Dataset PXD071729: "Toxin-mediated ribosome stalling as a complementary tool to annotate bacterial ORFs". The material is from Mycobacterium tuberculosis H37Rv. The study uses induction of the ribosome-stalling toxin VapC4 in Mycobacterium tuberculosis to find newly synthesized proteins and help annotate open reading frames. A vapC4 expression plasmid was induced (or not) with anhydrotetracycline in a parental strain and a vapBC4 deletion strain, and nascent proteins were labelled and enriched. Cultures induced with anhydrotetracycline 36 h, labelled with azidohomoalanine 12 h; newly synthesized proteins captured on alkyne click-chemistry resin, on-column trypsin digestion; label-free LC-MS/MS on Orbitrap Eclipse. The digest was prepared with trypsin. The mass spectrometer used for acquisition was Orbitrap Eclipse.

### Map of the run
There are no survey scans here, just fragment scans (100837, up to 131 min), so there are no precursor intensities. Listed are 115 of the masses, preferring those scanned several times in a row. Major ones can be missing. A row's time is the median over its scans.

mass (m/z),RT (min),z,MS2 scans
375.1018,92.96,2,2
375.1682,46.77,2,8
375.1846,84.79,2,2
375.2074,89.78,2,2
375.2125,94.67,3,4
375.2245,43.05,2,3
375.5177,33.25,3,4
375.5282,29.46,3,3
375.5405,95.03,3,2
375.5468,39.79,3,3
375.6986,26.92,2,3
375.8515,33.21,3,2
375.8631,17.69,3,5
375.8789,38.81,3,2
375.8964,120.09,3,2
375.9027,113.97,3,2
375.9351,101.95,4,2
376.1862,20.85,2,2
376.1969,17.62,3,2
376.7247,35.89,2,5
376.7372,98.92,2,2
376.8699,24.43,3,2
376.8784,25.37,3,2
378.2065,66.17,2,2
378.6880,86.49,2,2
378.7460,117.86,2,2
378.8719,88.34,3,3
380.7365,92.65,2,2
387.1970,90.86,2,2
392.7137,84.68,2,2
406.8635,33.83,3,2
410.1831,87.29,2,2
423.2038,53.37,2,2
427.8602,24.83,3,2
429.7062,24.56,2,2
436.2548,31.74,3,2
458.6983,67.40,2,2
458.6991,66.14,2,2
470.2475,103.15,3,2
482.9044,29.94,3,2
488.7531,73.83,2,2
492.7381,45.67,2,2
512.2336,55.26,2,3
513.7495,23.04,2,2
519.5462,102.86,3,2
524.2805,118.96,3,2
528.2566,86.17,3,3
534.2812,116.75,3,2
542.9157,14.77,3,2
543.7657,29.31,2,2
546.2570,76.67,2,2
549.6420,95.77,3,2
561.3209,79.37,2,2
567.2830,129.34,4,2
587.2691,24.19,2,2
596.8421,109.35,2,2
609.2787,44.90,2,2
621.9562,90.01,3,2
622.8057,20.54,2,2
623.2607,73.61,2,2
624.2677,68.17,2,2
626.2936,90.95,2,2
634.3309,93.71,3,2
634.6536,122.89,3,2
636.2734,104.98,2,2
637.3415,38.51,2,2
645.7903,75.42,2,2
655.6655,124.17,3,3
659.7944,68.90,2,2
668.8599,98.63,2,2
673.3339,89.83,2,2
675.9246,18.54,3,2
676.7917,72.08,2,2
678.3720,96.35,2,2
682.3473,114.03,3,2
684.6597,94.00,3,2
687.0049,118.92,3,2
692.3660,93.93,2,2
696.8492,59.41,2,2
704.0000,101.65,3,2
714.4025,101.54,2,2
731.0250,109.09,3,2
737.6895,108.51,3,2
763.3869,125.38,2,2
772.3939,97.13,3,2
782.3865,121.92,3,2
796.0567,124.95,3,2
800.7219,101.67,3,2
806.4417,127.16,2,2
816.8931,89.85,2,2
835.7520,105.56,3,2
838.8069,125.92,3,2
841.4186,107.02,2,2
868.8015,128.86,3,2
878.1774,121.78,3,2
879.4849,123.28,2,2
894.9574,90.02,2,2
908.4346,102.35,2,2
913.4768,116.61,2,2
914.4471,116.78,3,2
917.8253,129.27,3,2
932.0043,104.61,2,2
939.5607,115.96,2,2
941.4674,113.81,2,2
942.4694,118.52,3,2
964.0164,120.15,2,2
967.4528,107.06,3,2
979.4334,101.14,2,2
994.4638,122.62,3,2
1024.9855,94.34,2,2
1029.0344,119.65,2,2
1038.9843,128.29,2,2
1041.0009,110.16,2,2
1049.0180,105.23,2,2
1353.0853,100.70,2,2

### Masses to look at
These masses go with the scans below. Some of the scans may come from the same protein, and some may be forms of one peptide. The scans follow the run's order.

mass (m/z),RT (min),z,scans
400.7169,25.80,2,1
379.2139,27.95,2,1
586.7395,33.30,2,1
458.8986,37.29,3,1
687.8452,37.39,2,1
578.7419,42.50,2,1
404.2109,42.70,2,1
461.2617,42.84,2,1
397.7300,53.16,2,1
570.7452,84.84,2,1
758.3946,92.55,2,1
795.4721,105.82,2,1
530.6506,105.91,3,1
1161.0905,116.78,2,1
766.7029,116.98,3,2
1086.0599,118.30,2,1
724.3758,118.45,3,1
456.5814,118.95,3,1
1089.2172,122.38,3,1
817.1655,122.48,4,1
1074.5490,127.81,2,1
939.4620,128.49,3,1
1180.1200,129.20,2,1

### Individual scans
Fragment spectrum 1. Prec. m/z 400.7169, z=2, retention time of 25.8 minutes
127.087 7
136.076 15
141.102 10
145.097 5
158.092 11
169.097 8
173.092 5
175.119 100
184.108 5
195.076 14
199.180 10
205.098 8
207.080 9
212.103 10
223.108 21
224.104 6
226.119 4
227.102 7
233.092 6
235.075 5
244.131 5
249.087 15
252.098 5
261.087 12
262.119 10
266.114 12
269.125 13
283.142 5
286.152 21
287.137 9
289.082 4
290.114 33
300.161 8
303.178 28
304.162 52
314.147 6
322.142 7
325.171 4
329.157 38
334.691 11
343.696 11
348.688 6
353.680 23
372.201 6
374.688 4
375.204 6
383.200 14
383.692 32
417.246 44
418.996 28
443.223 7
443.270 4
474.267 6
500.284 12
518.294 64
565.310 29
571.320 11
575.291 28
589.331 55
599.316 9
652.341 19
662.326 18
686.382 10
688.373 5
Peptide matches:
  NPATIER (near certain)
From: Possible oxidoreductase (Rv0044c, P71701)
Fragment assignments: 175.119 y1+; 304.162 y2+; 417.246 y3+; 518.294 y4+; 589.331 y5+; 686.382 y6+; 343.696 y6++; 212.103 b2+; 283.142 b3+; 158.092 y1-NH3+; 286.152 y2-H2O+; 287.137 y2-NH3+; 500.284 y4-H2O+; 571.320 y5-H2O+; 334.691 y6-H2O++; 195.076 b2-NH3+; 266.114 b3-NH3+; 184.108 a2+; 141.102 PA-CO internal; 145.097 AT-CO internal; 169.097 PA internal; 173.092 AT internal

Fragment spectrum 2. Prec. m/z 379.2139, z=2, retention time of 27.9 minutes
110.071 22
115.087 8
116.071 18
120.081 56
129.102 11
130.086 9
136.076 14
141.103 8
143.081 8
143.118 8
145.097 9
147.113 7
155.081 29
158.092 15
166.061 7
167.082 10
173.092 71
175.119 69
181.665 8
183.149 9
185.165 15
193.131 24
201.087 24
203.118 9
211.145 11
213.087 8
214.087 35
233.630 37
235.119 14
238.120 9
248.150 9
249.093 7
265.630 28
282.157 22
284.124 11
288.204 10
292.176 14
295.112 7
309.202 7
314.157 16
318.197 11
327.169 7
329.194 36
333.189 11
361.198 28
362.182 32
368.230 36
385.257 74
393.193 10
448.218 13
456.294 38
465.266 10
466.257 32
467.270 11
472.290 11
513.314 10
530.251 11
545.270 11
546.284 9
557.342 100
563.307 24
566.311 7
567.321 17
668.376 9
Peptide matches:
  AETAPLR (near certain)
From: Flavin-dependent thymidylate synthase (thyX, P9WG57)
Fragment assignments: 175.119 y1+; 288.204 y2+; 385.257 y3+; 456.294 y4+; 557.342 y5+; 201.087 b2+; 158.092 y1-NH3+; 368.230 y3-NH3+; 668.376 y6-H2O+; 284.124 b3-H2O+; 173.092 a2+

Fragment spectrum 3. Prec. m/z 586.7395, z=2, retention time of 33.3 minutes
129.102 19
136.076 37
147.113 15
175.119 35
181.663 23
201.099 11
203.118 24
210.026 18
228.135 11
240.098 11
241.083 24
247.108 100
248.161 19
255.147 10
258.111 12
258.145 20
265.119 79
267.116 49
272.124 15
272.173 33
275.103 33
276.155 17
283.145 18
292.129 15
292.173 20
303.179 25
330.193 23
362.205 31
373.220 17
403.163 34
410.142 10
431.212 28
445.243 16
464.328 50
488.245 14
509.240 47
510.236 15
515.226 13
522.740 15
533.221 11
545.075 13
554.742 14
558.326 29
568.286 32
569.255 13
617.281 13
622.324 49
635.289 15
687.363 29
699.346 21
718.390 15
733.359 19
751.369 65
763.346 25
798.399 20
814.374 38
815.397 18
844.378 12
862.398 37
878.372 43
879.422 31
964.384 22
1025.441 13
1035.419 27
Peptide matches:
  M[Oxidation]FDQM[Oxidation]DTPR (near certain)
From: Cyclopropane mycolic acid synthase 3 (pcaA, P9WPB3)
Fragment assignments: 175.119 y1+; 272.173 y2+; 373.220 y3+; 488.245 y4+; 635.289 y5+; 763.346 y6+; 878.372 y7+; 1025.441 y8+; 410.142 b3+; 255.147 y2-NH3+; 617.281 y5-H2O+; 699.346 y6-CH4SO+; 814.374 y7-CH4SO+; 267.116 a2+; 554.742 precursor-CH4SO++
Apparently also in the isolation window: EYQELM[Oxidation]NTK, 2+, precursor 586.27. Ions: 147.113 y1+; 248.161 y2+; 362.205 y3+; 509.240 y4+; 622.324 y5+; 751.369 y6+

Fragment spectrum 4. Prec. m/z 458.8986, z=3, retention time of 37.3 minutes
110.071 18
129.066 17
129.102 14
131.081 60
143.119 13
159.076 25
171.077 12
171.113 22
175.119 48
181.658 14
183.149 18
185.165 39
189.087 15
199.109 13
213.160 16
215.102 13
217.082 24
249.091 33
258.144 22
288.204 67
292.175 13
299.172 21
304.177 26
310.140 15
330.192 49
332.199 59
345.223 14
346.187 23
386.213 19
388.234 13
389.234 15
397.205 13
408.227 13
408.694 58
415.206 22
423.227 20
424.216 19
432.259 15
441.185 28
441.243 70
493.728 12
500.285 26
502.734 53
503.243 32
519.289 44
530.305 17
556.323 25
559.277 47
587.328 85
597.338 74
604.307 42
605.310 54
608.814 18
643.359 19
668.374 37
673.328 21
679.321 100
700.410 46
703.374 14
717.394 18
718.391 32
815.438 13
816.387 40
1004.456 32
Peptide matches:
  SAVLSTHC[Carbamidomethyl]STVGR (near certain)
From: Possible oxidoreductase (Rv0044c, P71701)
Fragment assignments: 175.119 y1+; 432.259 y4+; 519.289 y5+; 679.321 y6+; 816.387 y7+; 408.694 y7++; 1004.456 y9+; 502.734 y9++; 559.277 y10++; 608.814 y11++; 159.076 b2+; 258.144 b3+; 493.728 y9-H2O++; 131.081 a2+; 110.071 imm. H

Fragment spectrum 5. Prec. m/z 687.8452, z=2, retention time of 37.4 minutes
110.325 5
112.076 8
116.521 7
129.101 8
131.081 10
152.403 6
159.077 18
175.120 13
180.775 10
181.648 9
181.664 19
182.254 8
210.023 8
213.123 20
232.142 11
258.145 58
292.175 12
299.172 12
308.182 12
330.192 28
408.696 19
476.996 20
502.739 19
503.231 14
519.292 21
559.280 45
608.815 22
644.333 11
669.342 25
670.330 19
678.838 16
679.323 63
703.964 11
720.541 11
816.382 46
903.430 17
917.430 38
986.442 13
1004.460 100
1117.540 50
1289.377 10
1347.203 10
Same neutral mass as scan 4, at another charge and at about the same time. Shared peaks include scan 4's y5+, y6+, y7+, y7++, y9+, y9++, y10++ and y11++.
Peptide matches:
  SAVLSTHC[Carbamidomethyl]STVGR (near certain)
From: Possible oxidoreductase (Rv0044c, P71701)
Fragment assignments: 175.120 y1+; 232.142 y2+; 519.292 y5+; 679.323 y6+; 816.382 y7+; 408.696 y7++; 917.430 y8+; 1004.460 y9+; 502.739 y9++; 1117.540 y10+; 559.280 y10++; 608.815 y11++; 644.333 y12++; 159.077 b2+; 258.145 b3+; 986.442 y9-H2O+; 131.081 a2+; 678.838 precursor-H2O++

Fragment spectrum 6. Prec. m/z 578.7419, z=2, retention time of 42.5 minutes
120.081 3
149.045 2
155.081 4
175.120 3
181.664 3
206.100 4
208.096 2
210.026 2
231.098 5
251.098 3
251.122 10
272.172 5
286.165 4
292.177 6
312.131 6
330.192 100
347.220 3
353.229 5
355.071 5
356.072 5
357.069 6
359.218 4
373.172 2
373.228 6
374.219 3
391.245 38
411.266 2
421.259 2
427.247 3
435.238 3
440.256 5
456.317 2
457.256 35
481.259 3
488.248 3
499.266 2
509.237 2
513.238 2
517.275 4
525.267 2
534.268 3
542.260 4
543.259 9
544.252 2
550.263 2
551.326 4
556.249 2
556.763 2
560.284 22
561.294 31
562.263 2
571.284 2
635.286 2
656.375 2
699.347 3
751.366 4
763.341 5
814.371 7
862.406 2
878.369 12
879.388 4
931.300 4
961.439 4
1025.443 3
Against scan 3, this peptide measures about 16.00 Da lighter. Recurring here: scan 3's y1+, y2+, y4+, y5+, y6+, y7+ and y8+.
Peptide matches:
  MFDQM[Oxidation]DTPR (very likely)
From: Cyclopropane mycolic acid synthase 3 (pcaA, P9WPB3)
Fragment assignments: 175.120 y1+; 272.172 y2+; 488.248 y4+; 635.286 y5+; 763.341 y6+; 878.369 y7+; 1025.443 y8+; 571.284 y5-CH4SO+; 699.347 y6-CH4SO+; 373.172 y6-H2O++; 814.371 y7-CH4SO+; 961.439 y8-CH4SO+; 251.122 a2+; 120.081 imm. F

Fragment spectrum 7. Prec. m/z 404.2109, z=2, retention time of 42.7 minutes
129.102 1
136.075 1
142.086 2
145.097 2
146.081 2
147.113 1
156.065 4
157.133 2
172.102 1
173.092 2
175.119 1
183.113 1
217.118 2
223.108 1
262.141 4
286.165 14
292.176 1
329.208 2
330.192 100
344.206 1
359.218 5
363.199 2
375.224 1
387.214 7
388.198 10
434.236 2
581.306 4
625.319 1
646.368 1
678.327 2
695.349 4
Peptide matches: no confident match

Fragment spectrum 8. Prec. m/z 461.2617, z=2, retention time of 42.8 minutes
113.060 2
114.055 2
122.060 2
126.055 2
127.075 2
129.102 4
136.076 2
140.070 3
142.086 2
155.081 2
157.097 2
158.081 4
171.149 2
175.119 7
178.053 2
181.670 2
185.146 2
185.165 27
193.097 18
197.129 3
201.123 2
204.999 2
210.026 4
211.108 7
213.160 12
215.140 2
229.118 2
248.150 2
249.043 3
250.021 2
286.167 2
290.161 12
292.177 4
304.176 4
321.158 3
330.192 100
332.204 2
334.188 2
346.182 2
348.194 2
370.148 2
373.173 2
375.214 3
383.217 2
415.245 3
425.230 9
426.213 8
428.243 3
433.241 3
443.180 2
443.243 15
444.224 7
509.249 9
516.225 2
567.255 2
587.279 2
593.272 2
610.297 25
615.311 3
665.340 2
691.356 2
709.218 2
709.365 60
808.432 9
Peptide matches:
  IVVTGNYR (near certain)
From: Flavin-dependent thymidylate synthase (thyX, P9WG57)
Fragment assignments: 175.119 y1+; 509.249 y4+; 610.297 y5+; 709.365 y6+; 808.432 y7+; 213.160 b2+; 321.158 y2-NH3+; 593.272 y5-NH3+; 691.356 y6-H2O+; 346.182 y6-H2O++; 185.165 a2+; 136.076 imm. Y

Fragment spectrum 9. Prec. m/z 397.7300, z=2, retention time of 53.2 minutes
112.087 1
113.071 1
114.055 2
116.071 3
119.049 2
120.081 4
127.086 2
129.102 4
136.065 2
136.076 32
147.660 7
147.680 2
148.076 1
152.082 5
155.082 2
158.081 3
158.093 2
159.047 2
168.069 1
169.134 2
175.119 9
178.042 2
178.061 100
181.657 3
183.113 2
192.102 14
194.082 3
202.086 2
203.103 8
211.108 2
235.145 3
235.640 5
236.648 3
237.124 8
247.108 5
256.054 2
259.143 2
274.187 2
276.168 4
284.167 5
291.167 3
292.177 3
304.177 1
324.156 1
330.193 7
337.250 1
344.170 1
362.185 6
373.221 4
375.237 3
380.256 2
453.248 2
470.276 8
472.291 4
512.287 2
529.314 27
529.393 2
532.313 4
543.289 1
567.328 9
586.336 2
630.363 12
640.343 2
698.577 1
Peptide matches:
  LNPPPTR (very likely)
From: Possible oxidoreductase (Rv0044c, P71701)
Fragment assignments: 175.119 y1+; 276.168 y2+; 373.221 y3+; 470.276 y4+; 235.640 y4++; 567.328 y5+; 284.167 y5++; 158.093 y1-NH3+; 259.143 y2-NH3+; 453.248 y4-NH3+; 211.108 b2-NH3+; 112.087 imm. R-NH3
Apparently also in the isolation window: YTGPVTR, 2+, precursor 397.21. Ions: 375.237 y3+; 472.291 y4+; 529.314 y5+; 630.363 y6+

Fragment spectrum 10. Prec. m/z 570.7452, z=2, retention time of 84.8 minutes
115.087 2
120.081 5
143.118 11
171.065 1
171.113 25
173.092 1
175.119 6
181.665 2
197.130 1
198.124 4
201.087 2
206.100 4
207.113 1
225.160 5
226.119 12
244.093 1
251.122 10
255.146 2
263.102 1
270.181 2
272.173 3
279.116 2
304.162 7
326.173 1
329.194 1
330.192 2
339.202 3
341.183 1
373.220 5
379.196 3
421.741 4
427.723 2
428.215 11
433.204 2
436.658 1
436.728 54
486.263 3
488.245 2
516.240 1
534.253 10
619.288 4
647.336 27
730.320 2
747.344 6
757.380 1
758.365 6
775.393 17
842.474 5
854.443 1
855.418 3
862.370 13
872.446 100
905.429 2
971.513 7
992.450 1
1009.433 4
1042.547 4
Relative to scan 6, the neutral mass is about 15.99 Da lighter. The peaks in common include that scan's y1+, y2+ and y4+. Moved by the same mass: that scan's y5+ to 619.288, y6+ to 747.344, y7+ to 862.370, y8+ to 1009.433.
Peptide matches:
  MFDQMDTPR (near certain)
From: Cyclopropane mycolic acid synthase 3 (pcaA, P9WPB3)
Fragment assignments: 175.119 y1+; 272.173 y2+; 373.220 y3+; 488.245 y4+; 619.288 y5+; 747.344 y6+; 862.370 y7+; 1009.433 y8+; 279.116 b2+; 255.146 y2-NH3+; 730.320 y6-NH3+; 251.122 a2+; 120.081 imm. F
Apparently also in the isolation window: VAVPQLTEER, 2+, precursor 571.31. Ions: 171.113 b2+; 270.181 b3+; 304.162 y2+; 433.204 y3+; 534.253 y4+; 647.336 y5+; 775.393 y6+; 872.446 y7+; 971.513 y8+; 1042.547 y9+

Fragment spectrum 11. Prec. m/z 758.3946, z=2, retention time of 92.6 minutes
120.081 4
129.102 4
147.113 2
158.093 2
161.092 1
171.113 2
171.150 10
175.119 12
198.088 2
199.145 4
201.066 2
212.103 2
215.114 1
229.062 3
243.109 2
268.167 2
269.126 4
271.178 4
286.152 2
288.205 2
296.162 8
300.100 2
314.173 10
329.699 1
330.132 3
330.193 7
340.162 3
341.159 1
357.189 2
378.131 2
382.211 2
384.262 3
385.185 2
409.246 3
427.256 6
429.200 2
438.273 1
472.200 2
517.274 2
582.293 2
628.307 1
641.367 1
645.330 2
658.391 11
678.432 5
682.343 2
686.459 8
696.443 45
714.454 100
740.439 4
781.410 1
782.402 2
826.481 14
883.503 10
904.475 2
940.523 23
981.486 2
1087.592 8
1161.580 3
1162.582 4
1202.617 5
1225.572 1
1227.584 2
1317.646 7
Peptide matches:
  VVDDFGGPAPTATIR (near certain)
From: Conserved protein (Rv3099c, O05777)
Fragment assignments: 175.119 y1+; 288.205 y2+; 658.391 y6+; 826.481 y8+; 883.503 y9+; 940.523 y10+; 1087.592 y11+; 1202.617 y12+; 1317.646 y13+; 199.145 b2+; 314.173 b3+; 429.200 b4+; 158.093 y1-NH3+; 271.178 y2-NH3+; 641.367 y6-NH3+; 296.162 b3-H2O+; 171.150 a2+; 212.103 GGP internal; 330.132 VDD internal; 378.131 DDF internal; 120.081 imm. F
Apparently also in the isolation window: AGGGAALGGGGMGMPM[Oxidation]GAAHQGQGGAK, 3+, precursor 757.35. Ions: 147.113 y1+; 243.109 b4+; 385.185 b6+; 517.274 y6+; 645.330 y7+; 981.486 y11+; 1225.572 y13+

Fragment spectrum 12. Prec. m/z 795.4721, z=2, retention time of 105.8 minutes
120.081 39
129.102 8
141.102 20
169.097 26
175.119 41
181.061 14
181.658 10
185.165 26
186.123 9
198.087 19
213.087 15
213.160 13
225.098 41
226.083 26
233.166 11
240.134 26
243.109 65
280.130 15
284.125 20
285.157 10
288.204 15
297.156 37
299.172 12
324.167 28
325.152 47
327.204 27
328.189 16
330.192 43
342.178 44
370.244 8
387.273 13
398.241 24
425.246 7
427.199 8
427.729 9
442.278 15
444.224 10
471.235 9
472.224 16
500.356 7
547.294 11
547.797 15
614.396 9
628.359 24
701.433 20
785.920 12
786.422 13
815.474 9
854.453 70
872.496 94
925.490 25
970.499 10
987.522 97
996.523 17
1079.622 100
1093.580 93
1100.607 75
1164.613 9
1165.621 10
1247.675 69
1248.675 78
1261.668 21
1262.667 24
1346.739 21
Peptide matches:
  IVNAIPAVVAAEPGIR (very likely)
From: 2,4-diaminopentanoate dehydrogenase C-terminal domain-containing protein (Rv0926c, I6WZS8)
Fragment assignments: 175.119 y1+; 288.204 y2+; 442.278 y4+; 1079.622 y11+; 213.160 b2+; 327.204 b3+; 398.241 b4+; 185.165 a2+; 370.244 a4+

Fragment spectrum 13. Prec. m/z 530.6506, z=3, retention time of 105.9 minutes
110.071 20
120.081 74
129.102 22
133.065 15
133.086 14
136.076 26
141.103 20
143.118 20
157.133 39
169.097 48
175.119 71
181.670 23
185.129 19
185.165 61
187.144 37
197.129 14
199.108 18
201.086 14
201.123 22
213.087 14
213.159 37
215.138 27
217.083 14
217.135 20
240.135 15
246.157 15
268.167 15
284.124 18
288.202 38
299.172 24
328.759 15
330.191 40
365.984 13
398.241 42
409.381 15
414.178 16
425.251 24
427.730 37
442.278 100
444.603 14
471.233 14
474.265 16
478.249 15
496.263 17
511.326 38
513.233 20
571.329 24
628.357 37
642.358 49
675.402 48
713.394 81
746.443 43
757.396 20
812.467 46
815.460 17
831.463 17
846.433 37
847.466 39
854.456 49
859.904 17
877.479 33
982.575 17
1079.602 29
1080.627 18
Same neutral mass as scan 12, in a different charge state and at about the same time. The peaks in common include that scan's b2+, b4+, y1+, y2+, y4+ and y11+.
Peptide matches:
  IVNAIPAVVAAEPGIR (near certain)
From: 2,4-diaminopentanoate dehydrogenase C-terminal domain-containing protein (Rv0926c, I6WZS8)
Fragment assignments: 175.119 y1+; 288.202 y2+; 442.278 y4+; 571.329 y5+; 642.358 y6+; 713.394 y7+; 812.467 y8+; 982.575 y10+; 1079.602 y11+; 213.159 b2+; 398.241 b4+; 511.326 b5+; 425.251 y4-NH3+; 185.165 a2+; 268.167 PAV internal; 284.124 EPG internal; 299.172 NAI internal

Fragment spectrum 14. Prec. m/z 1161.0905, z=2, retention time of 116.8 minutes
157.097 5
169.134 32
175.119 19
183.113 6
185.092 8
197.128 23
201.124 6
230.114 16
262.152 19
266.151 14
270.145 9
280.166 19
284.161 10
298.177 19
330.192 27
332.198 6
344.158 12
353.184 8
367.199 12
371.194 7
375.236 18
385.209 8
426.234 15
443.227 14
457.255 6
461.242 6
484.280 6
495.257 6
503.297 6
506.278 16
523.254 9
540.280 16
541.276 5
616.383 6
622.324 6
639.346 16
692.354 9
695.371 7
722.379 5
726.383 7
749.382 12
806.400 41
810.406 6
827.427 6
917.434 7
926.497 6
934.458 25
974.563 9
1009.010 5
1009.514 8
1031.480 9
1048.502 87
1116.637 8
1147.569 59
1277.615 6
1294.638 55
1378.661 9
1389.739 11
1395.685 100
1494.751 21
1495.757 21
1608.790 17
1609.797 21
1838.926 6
Peptide matches:
  LSSPVTQNVTFVNQGGWMLSR (near certain)
From: Low molecular weight antigen MTB12 (mtb12, P9WIN7)
Fragment assignments: 175.119 y1+; 262.152 y2+; 375.236 y3+; 506.278 y4+; 692.354 y5+; 749.382 y6+; 806.400 y7+; 934.458 y8+; 1048.502 y9+; 1147.569 y10+; 1294.638 y11+; 1395.685 y12+; 1494.751 y13+; 1608.790 y14+; 201.124 b2+; 385.209 b4+; 484.280 b5+; 827.427 b8+; 926.497 b9+; 917.434 y8-NH3+; 1031.480 y9-NH3+; 1277.615 y11-NH3+; 1378.661 y12-NH3+; 1009.010 y18-NH3++; 183.113 b2-H2O+; 270.145 b3-H2O+; 367.199 b4-H2O+; 695.371 b7-H2O+; 810.406 b8-NH3+; 157.097 SP-CO internal; 169.134 PV-CO internal; 185.092 SP internal; 197.128 PV internal; 230.114 TQ internal; 266.151 SPV-H2O internal; 280.166 PVT-H2O internal; 284.161 SPV internal; 298.177 PVT internal; 344.158 TQN internal; 371.194 SSPV internal; 426.234 PVTQ internal; 443.227 VTQN internal; 540.280 PVTQN internal; 639.346 PVTQNV internal; 1009.514 y18-NH3++ M+1; 1495.757 y13+ M+1; 1609.797 y14+ M+1

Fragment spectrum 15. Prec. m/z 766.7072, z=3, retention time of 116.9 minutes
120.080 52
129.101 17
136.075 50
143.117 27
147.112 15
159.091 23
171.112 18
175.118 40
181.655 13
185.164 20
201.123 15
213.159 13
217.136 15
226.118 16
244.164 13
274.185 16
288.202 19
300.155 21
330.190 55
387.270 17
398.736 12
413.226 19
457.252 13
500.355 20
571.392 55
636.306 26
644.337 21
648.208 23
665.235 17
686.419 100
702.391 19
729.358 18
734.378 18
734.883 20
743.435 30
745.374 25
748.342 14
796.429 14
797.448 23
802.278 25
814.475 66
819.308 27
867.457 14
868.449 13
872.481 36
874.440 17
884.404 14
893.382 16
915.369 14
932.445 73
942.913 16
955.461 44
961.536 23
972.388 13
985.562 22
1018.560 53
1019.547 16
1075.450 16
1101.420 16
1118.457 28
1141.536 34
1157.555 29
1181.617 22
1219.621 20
Peptide matches:
  LRADLC[Carbamidomethyl]PEWPQPAQPGGSYR (very likely)
From: 2,4-diaminopentanoate dehydrogenase C-terminal domain-containing protein (Rv0926c, I6WZS8)
Fragment assignments: 175.118 y1+; 636.306 y6+; 932.445 y9+; 1157.555 y11+; 729.358 b6+; 955.461 b8+; 1141.536 b9+; 300.155 ADL internal; 136.075 imm. Y; 159.091 imm. W
Apparently also in the isolation window: AEISM[Oxidation]LEGAVLDIR, 2+, precursor 766.90. Ions: 288.202 y2+; 743.435 y7+; 872.481 y8+; 985.562 y9+; 1219.621 y11+

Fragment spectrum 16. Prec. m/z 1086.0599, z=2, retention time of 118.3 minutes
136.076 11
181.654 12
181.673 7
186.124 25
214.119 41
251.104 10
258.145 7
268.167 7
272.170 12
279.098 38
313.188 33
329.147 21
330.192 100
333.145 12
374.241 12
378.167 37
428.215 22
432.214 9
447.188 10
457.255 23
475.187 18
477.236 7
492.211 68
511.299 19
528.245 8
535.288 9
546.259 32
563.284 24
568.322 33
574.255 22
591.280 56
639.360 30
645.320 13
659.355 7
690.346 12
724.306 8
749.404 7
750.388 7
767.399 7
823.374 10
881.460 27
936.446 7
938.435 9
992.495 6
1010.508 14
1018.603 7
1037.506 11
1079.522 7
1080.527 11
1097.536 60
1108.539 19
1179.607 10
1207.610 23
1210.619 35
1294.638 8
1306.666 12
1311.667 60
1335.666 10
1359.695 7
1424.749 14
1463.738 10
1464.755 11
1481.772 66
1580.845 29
Peptide matches:
  YDVNVVGLTLSENQAGHVQK (near certain)
From: Cyclopropane mycolic acid synthase 3 (pcaA, P9WPB3)
Fragment assignments: 374.241 y3+; 511.299 y4+; 568.322 y5+; 639.360 y6+; 881.460 y8+; 1010.508 y9+; 1097.536 y10+; 1210.619 y11+; 1311.667 y12+; 1424.749 y13+; 1481.772 y14+; 1580.845 y15+; 279.098 b2+; 378.167 b3+; 492.211 b4+; 591.280 b5+; 690.346 b6+; 258.145 y2-NH3+; 750.388 y7-NH3+; 992.495 y9-H2O+; 1079.522 y10-H2O+; 1294.638 y12-NH3+; 1464.755 y14-NH3+; 475.187 b4-NH3+; 574.255 b5-NH3+; 251.104 a2+; 563.284 a5+; 186.124 VN-CO internal; 214.119 VN internal; 313.188 VNV internal; 329.147 DVN internal; 428.215 DVNV internal; 136.076 imm. Y

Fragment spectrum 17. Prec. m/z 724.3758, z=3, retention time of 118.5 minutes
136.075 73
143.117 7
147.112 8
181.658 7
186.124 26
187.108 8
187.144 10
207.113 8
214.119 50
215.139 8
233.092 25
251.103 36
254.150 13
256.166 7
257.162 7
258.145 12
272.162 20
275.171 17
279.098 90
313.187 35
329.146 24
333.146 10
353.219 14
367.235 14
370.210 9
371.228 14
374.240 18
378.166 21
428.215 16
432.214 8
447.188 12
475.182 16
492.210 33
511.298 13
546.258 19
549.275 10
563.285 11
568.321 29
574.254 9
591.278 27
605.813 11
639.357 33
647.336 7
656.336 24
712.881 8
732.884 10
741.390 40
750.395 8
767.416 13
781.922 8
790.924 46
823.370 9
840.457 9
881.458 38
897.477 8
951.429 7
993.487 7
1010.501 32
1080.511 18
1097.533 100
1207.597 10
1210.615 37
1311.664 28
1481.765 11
The same neutral mass as scan 16, in a different charge state and at about the same time. Recurring here: that scan's y5+, y6+, y8+, y9+, y10+, y11+, y12+ and y14+.
Peptide matches:
  YDVNVVGLTLSENQAGHVQK (near certain)
From: Cyclopropane mycolic acid synthase 3 (pcaA, P9WPB3)
Fragment assignments: 147.112 y1+; 275.171 y2+; 374.240 y3+; 511.298 y4+; 568.321 y5+; 639.357 y6+; 767.416 y7+; 881.458 y8+; 1010.501 y9+; 1097.533 y10+; 549.275 y10++; 1210.615 y11+; 605.813 y11++; 1311.664 y12+; 656.336 y12++; 712.881 y13++; 1481.765 y14+; 741.390 y14++; 790.924 y15++; 840.457 y16++; 897.477 y17++; 279.098 b2+; 378.166 b3+; 492.210 b4+; 591.278 b5+; 257.162 y2-H2O+; 258.145 y2-NH3+; 750.395 y7-NH3+; 1080.511 y10-NH3+; 647.336 y12-H2O++; 781.922 y15-H2O++; 475.182 b4-NH3+; 574.254 b5-NH3+; 251.103 a2+; 563.285 a5+; 186.124 VN-CO internal; 187.144 LT-CO internal; 214.119 VN internal; 215.139 LT internal; 254.150 GLT-H2O internal; 256.166 VVG internal; 272.162 GLT internal; 313.187 VNV internal; 329.146 DVN internal; 370.210 NVVG internal; 371.228 VGLT internal; 428.215 DVNV internal; 136.075 imm. Y

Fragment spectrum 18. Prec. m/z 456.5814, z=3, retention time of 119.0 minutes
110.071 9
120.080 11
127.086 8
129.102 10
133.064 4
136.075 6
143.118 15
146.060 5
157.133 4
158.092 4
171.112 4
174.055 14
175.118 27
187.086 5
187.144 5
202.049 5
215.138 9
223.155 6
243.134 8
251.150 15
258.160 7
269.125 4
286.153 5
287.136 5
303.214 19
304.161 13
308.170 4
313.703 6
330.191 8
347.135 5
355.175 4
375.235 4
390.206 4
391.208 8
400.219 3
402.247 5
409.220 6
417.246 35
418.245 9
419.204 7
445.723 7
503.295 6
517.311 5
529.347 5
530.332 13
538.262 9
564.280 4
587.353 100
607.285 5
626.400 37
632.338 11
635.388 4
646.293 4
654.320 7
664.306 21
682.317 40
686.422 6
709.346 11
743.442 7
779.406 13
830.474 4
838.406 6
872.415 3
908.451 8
Peptide matches:
  HLGTESGVGLLER (near certain)
From: Conserved protein (Rv3099c, O05777)
Fragment assignments: 175.118 y1+; 304.161 y2+; 417.246 y3+; 530.332 y4+; 587.353 y5+; 686.422 y6+; 743.442 y7+; 830.474 y8+; 251.150 b2+; 308.170 b3+; 409.220 b4+; 538.262 b5+; 682.317 b7+; 838.406 b9+; 158.092 y1-NH3+; 286.153 y2-H2O+; 287.136 y2-NH3+; 400.219 y3-NH3+; 391.208 b4-H2O+; 607.285 b6-H2O+; 664.306 b7-H2O+; 223.155 a2+; 654.320 a7+; 143.118 LG-CO internal; 171.112 LG internal; 215.138 LE-CO internal; 243.134 LE internal; 110.071 imm. H

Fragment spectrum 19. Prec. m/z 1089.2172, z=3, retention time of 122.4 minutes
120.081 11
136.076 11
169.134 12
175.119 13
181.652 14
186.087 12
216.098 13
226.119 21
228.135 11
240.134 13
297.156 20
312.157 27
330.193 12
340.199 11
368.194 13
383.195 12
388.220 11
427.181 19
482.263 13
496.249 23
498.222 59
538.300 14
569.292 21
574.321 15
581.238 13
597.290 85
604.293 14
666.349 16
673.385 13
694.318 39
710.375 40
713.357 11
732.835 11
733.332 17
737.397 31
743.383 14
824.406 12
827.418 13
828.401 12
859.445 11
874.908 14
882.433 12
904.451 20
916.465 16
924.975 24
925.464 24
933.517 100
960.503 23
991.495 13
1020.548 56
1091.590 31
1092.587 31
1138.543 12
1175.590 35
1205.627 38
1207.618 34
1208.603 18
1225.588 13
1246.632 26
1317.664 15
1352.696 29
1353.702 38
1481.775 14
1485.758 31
Peptide matches:
  AAEHGDLPLSFSVTNIQPAAAGSATADVSVSGPK (very likely)
From: Low molecular weight antigen MTB12 (mtb12, P9WIN7)
Fragment assignments: 388.220 y4+; 574.321 y6+; 673.385 y7+; 859.445 y9+; 960.503 y10+; 1175.590 y13+; 1246.632 y14+; 1317.664 y15+; 1485.758 y17+; 743.383 y17++; 581.238 b6+; 694.318 b7+; 904.451 b9+; 991.495 b10+; 496.249 b10++; 1138.543 b11+; 1225.588 b12+; 713.357 b14++; 604.293 b12-H2O++; 882.433 b17-NH3++; 216.098 AGS internal; 240.134 PAA internal; 297.156 QPA internal; 368.194 QPAA internal; 383.195 GDLP internal; 120.081 imm. F

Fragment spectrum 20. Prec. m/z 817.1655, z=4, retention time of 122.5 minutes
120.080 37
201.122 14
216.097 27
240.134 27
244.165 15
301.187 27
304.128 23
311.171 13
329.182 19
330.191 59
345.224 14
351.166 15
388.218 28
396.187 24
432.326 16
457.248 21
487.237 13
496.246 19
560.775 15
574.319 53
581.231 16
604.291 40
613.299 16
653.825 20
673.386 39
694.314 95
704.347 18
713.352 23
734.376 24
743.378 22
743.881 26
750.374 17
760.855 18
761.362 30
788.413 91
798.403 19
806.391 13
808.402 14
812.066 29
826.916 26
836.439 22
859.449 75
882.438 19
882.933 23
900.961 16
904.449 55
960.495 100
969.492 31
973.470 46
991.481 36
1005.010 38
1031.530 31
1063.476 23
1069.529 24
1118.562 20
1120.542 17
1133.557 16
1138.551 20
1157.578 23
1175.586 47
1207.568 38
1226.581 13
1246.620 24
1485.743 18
The same neutral mass as scan 19, at another charge and at about the same time. Recurring here: scan 19's y6+, y7+, y9+, y10+, y13+, y14+, y17+ and y17++.
Peptide matches:
  AAEHGDLPLSFSVTNIQPAAAGSATADVSVSGPK (near certain)
From: Low molecular weight antigen MTB12 (mtb12, P9WIN7)
Fragment assignments: 244.165 y2+; 301.187 y3+; 388.218 y4+; 574.319 y6+; 673.386 y7+; 788.413 y8+; 859.449 y9+; 960.495 y10+; 1031.530 y11+; 1118.562 y12+; 1175.586 y13+; 1246.620 y14+; 1485.743 y17+; 743.378 y17++; 581.231 b6+; 694.314 b7+; 396.187 b8++; 904.449 b9+; 991.481 b10+; 496.246 b10++; 1138.551 b11+; 613.299 b12++; 713.352 b14++; 826.916 b16++; 1157.578 y13-H2O+; 734.376 y17-H2O++; 798.403 y18-H2O++; 973.470 b10-H2O+; 487.237 b10-H2O++; 1120.542 b11-H2O+; 560.775 b11-H2O++; 1207.568 b12-H2O+; 604.291 b12-H2O++; 653.825 b13-H2O++; 704.347 b14-H2O++; 761.362 b15-H2O++; 882.438 b17-NH3++; 201.122 LS internal; 216.097 TN internal; 240.134 PAA internal; 311.171 PAAA internal; 329.182 TNI internal; 120.080 imm. F; 743.881 y17++ M+1; 882.933 b17-NH3++ M+1

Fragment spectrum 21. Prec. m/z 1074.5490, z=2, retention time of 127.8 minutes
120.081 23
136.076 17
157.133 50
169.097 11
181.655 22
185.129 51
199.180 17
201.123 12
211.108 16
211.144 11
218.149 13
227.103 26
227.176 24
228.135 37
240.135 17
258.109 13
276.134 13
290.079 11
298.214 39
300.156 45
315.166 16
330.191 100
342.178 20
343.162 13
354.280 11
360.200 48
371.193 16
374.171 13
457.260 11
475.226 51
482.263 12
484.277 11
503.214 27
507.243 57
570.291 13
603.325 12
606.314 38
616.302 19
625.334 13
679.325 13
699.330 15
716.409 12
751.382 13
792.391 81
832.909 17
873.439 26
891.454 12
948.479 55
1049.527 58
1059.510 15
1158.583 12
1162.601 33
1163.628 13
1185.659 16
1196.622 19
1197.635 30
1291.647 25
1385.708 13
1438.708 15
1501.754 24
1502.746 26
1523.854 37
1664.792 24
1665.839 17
Peptide matches:
  ALIADPEFELTGVWVSSDAK (near certain)
From: 2,4-diaminopentanoate dehydrogenase C-terminal domain-containing protein (Rv0926c, I6WZS8)
Fragment assignments: 218.149 y2+; 507.243 y5+; 606.314 y6+; 792.391 y7+; 891.454 y8+; 948.479 y9+; 1049.527 y10+; 1162.601 y11+; 1291.647 y12+; 1438.708 y13+; 1664.792 y15+; 832.909 y15++; 185.129 b2+; 298.214 b3+; 484.277 b5+; 201.123 y2-NH3+; 315.166 y3-H2O+; 873.439 y8-H2O+; 157.133 a2+; 199.180 LI-CO internal; 227.103 PE internal; 227.176 LI internal; 300.156 IAD internal; 374.171 PEF internal; 503.214 PEFE internal; 616.302 PEFEL internal; 120.081 imm. F

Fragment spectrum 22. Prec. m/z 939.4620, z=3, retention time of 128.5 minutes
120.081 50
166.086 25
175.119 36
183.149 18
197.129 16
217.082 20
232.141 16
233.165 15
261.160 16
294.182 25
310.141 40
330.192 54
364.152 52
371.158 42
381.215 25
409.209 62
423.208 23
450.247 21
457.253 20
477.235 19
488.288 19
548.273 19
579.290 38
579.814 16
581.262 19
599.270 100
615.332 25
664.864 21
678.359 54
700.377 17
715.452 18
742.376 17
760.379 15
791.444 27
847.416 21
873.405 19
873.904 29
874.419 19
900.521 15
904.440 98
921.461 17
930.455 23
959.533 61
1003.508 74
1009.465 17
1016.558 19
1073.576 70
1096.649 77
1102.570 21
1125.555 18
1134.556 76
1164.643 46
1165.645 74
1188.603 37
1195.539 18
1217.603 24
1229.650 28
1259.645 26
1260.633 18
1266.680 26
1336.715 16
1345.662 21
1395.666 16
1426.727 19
Peptide matches:
  TDFLAPPDVPWTTDADGGPALVEFAGR selected as M+1 (near certain)
From: Flavin-dependent thymidylate synthase (thyX, P9WG57)
Fragment assignments: 175.119 y1+; 232.141 y2+; 450.247 y4+; 579.290 y5+; 678.359 y6+; 791.444 y7+; 959.533 y9+; 1016.558 y10+; 1073.576 y11+; 1188.603 y12+; 1259.645 y13+; 930.455 y18++; 1134.556 y22++; 217.082 b2+; 364.152 b3+; 477.235 b4+; 548.273 b5+; 742.376 b7+; 873.405 y17-NH3++; 1125.555 y22-H2O++; 1217.603 y24-H2O++; 310.141 PPD internal; 409.209 PPDV internal; 120.081 imm. F; 873.904 y17-NH3++ M+1

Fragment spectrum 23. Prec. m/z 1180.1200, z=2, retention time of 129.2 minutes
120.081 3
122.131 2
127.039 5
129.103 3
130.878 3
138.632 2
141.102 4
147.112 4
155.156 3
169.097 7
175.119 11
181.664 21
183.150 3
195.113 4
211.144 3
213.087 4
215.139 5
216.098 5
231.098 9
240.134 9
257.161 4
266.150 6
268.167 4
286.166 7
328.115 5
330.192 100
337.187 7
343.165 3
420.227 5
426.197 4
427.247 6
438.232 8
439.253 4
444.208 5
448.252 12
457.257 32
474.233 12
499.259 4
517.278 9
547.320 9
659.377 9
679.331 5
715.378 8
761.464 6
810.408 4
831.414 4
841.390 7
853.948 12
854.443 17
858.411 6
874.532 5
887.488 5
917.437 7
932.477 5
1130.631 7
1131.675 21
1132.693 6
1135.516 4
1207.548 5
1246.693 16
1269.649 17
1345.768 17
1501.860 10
Peptide matches:
  LDQSLDDAGVVDGSLLTLVSVSR (very likely)
From: ESX-1 secretion system protein EccD1 (eccD1, P9WNQ7)
Fragment assignments: 175.119 y1+; 448.252 y4+; 547.320 y5+; 874.532 y8+; 1131.675 y11+; 1246.693 y12+; 1345.768 y13+; 1501.860 y15+; 444.208 b4+; 426.197 b4-H2O+

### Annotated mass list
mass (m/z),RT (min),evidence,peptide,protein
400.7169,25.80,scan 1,NPATIER,Possible oxidoreductase (P71701)
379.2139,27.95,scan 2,AETAPLR,thyX
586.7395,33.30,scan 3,M[Oxidation]FDQM[Oxidation]DTPR,pcaA
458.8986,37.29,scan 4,SAVLSTHC[Carbamidomethyl]STVGR,Possible oxidoreductase (P71701)
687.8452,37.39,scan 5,SAVLSTHC[Carbamidomethyl]STVGR,Possible oxidoreductase (P71701)
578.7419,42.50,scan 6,MFDQM[Oxidation]DTPR,pcaA
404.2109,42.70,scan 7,not assigned,-
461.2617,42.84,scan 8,IVVTGNYR,thyX
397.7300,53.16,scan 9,LNPPPTR,Possible oxidoreductase (P71701)
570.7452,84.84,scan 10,MFDQMDTPR,pcaA
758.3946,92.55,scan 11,VVDDFGGPAPTATIR,Conserved protein (O05777)
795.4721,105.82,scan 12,IVNAIPAVVAAEPGIR,"2,4-diaminopentanoate dehydrogenase C-terminal domain-containing protein (I6WZS8)"
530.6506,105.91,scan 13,IVNAIPAVVAAEPGIR,"2,4-diaminopentanoate dehydrogenase C-terminal domain-containing protein (I6WZS8)"
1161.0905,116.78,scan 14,LSSPVTQNVTFVNQGGWMLSR,mtb12
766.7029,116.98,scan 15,LRADLC[Carbamidomethyl]PEWPQPAQPGGSYR,"2,4-diaminopentanoate dehydrogenase C-terminal domain-containing protein (I6WZS8)"
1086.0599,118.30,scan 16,YDVNVVGLTLSENQAGHVQK,pcaA
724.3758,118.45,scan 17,YDVNVVGLTLSENQAGHVQK,pcaA
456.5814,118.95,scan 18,HLGTESGVGLLER,Conserved protein (O05777)
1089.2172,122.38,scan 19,AAEHGDLPLSFSVTNIQPAAAGSATADVSVSGPK,mtb12
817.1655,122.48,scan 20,AAEHGDLPLSFSVTNIQPAAAGSATADVSVSGPK,mtb12
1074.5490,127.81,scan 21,ALIADPEFELTGVWVSSDAK,"2,4-diaminopentanoate dehydrogenase C-terminal domain-containing protein (I6WZS8)"
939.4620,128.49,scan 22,TDFLAPPDVPWTTDADGGPALVEFAGR selected as M+1,thyX
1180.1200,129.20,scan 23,LDQSLDDAGVVDGSLLTLVSVSR,eccD1

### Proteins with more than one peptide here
- Scans 1, 4, 5 and 9: 3 peptides of Possible oxidoreductase (Rv0044c, P71701). These scans cover residues 153-159 and 197-216 of its 264 residues.
- Scans 2, 8 and 22: 3 peptides of Flavin-dependent thymidylate synthase (thyX, P9WG57). These scans cover residues 2-8, 15-41 and 183-190 of its 250 residues.
- Scans 3, 6, 10, 16 and 17: 2 peptides of Cyclopropane mycolic acid synthase 3 (pcaA, P9WPB3). These scans cover residues 86-114 of its 287 residues.
- Scans 11 and 18: 2 peptides of Conserved protein (Rv3099c, O05777). These scans cover residues 96-108 and 226-240 of its 283 residues.
- Scans 12, 13, 15 and 21: 3 peptides of 2,4-diaminopentanoate dehydrogenase C-terminal domain-containing protein (Rv0926c, I6WZS8). These scans cover residues 20-39, 273-292 and 326-341 of its 358 residues.
- Scans 14, 19 and 20: 2 peptides of Low molecular weight antigen MTB12 (mtb12, P9WIN7). These scans cover residues 102-156 of its 168 residues.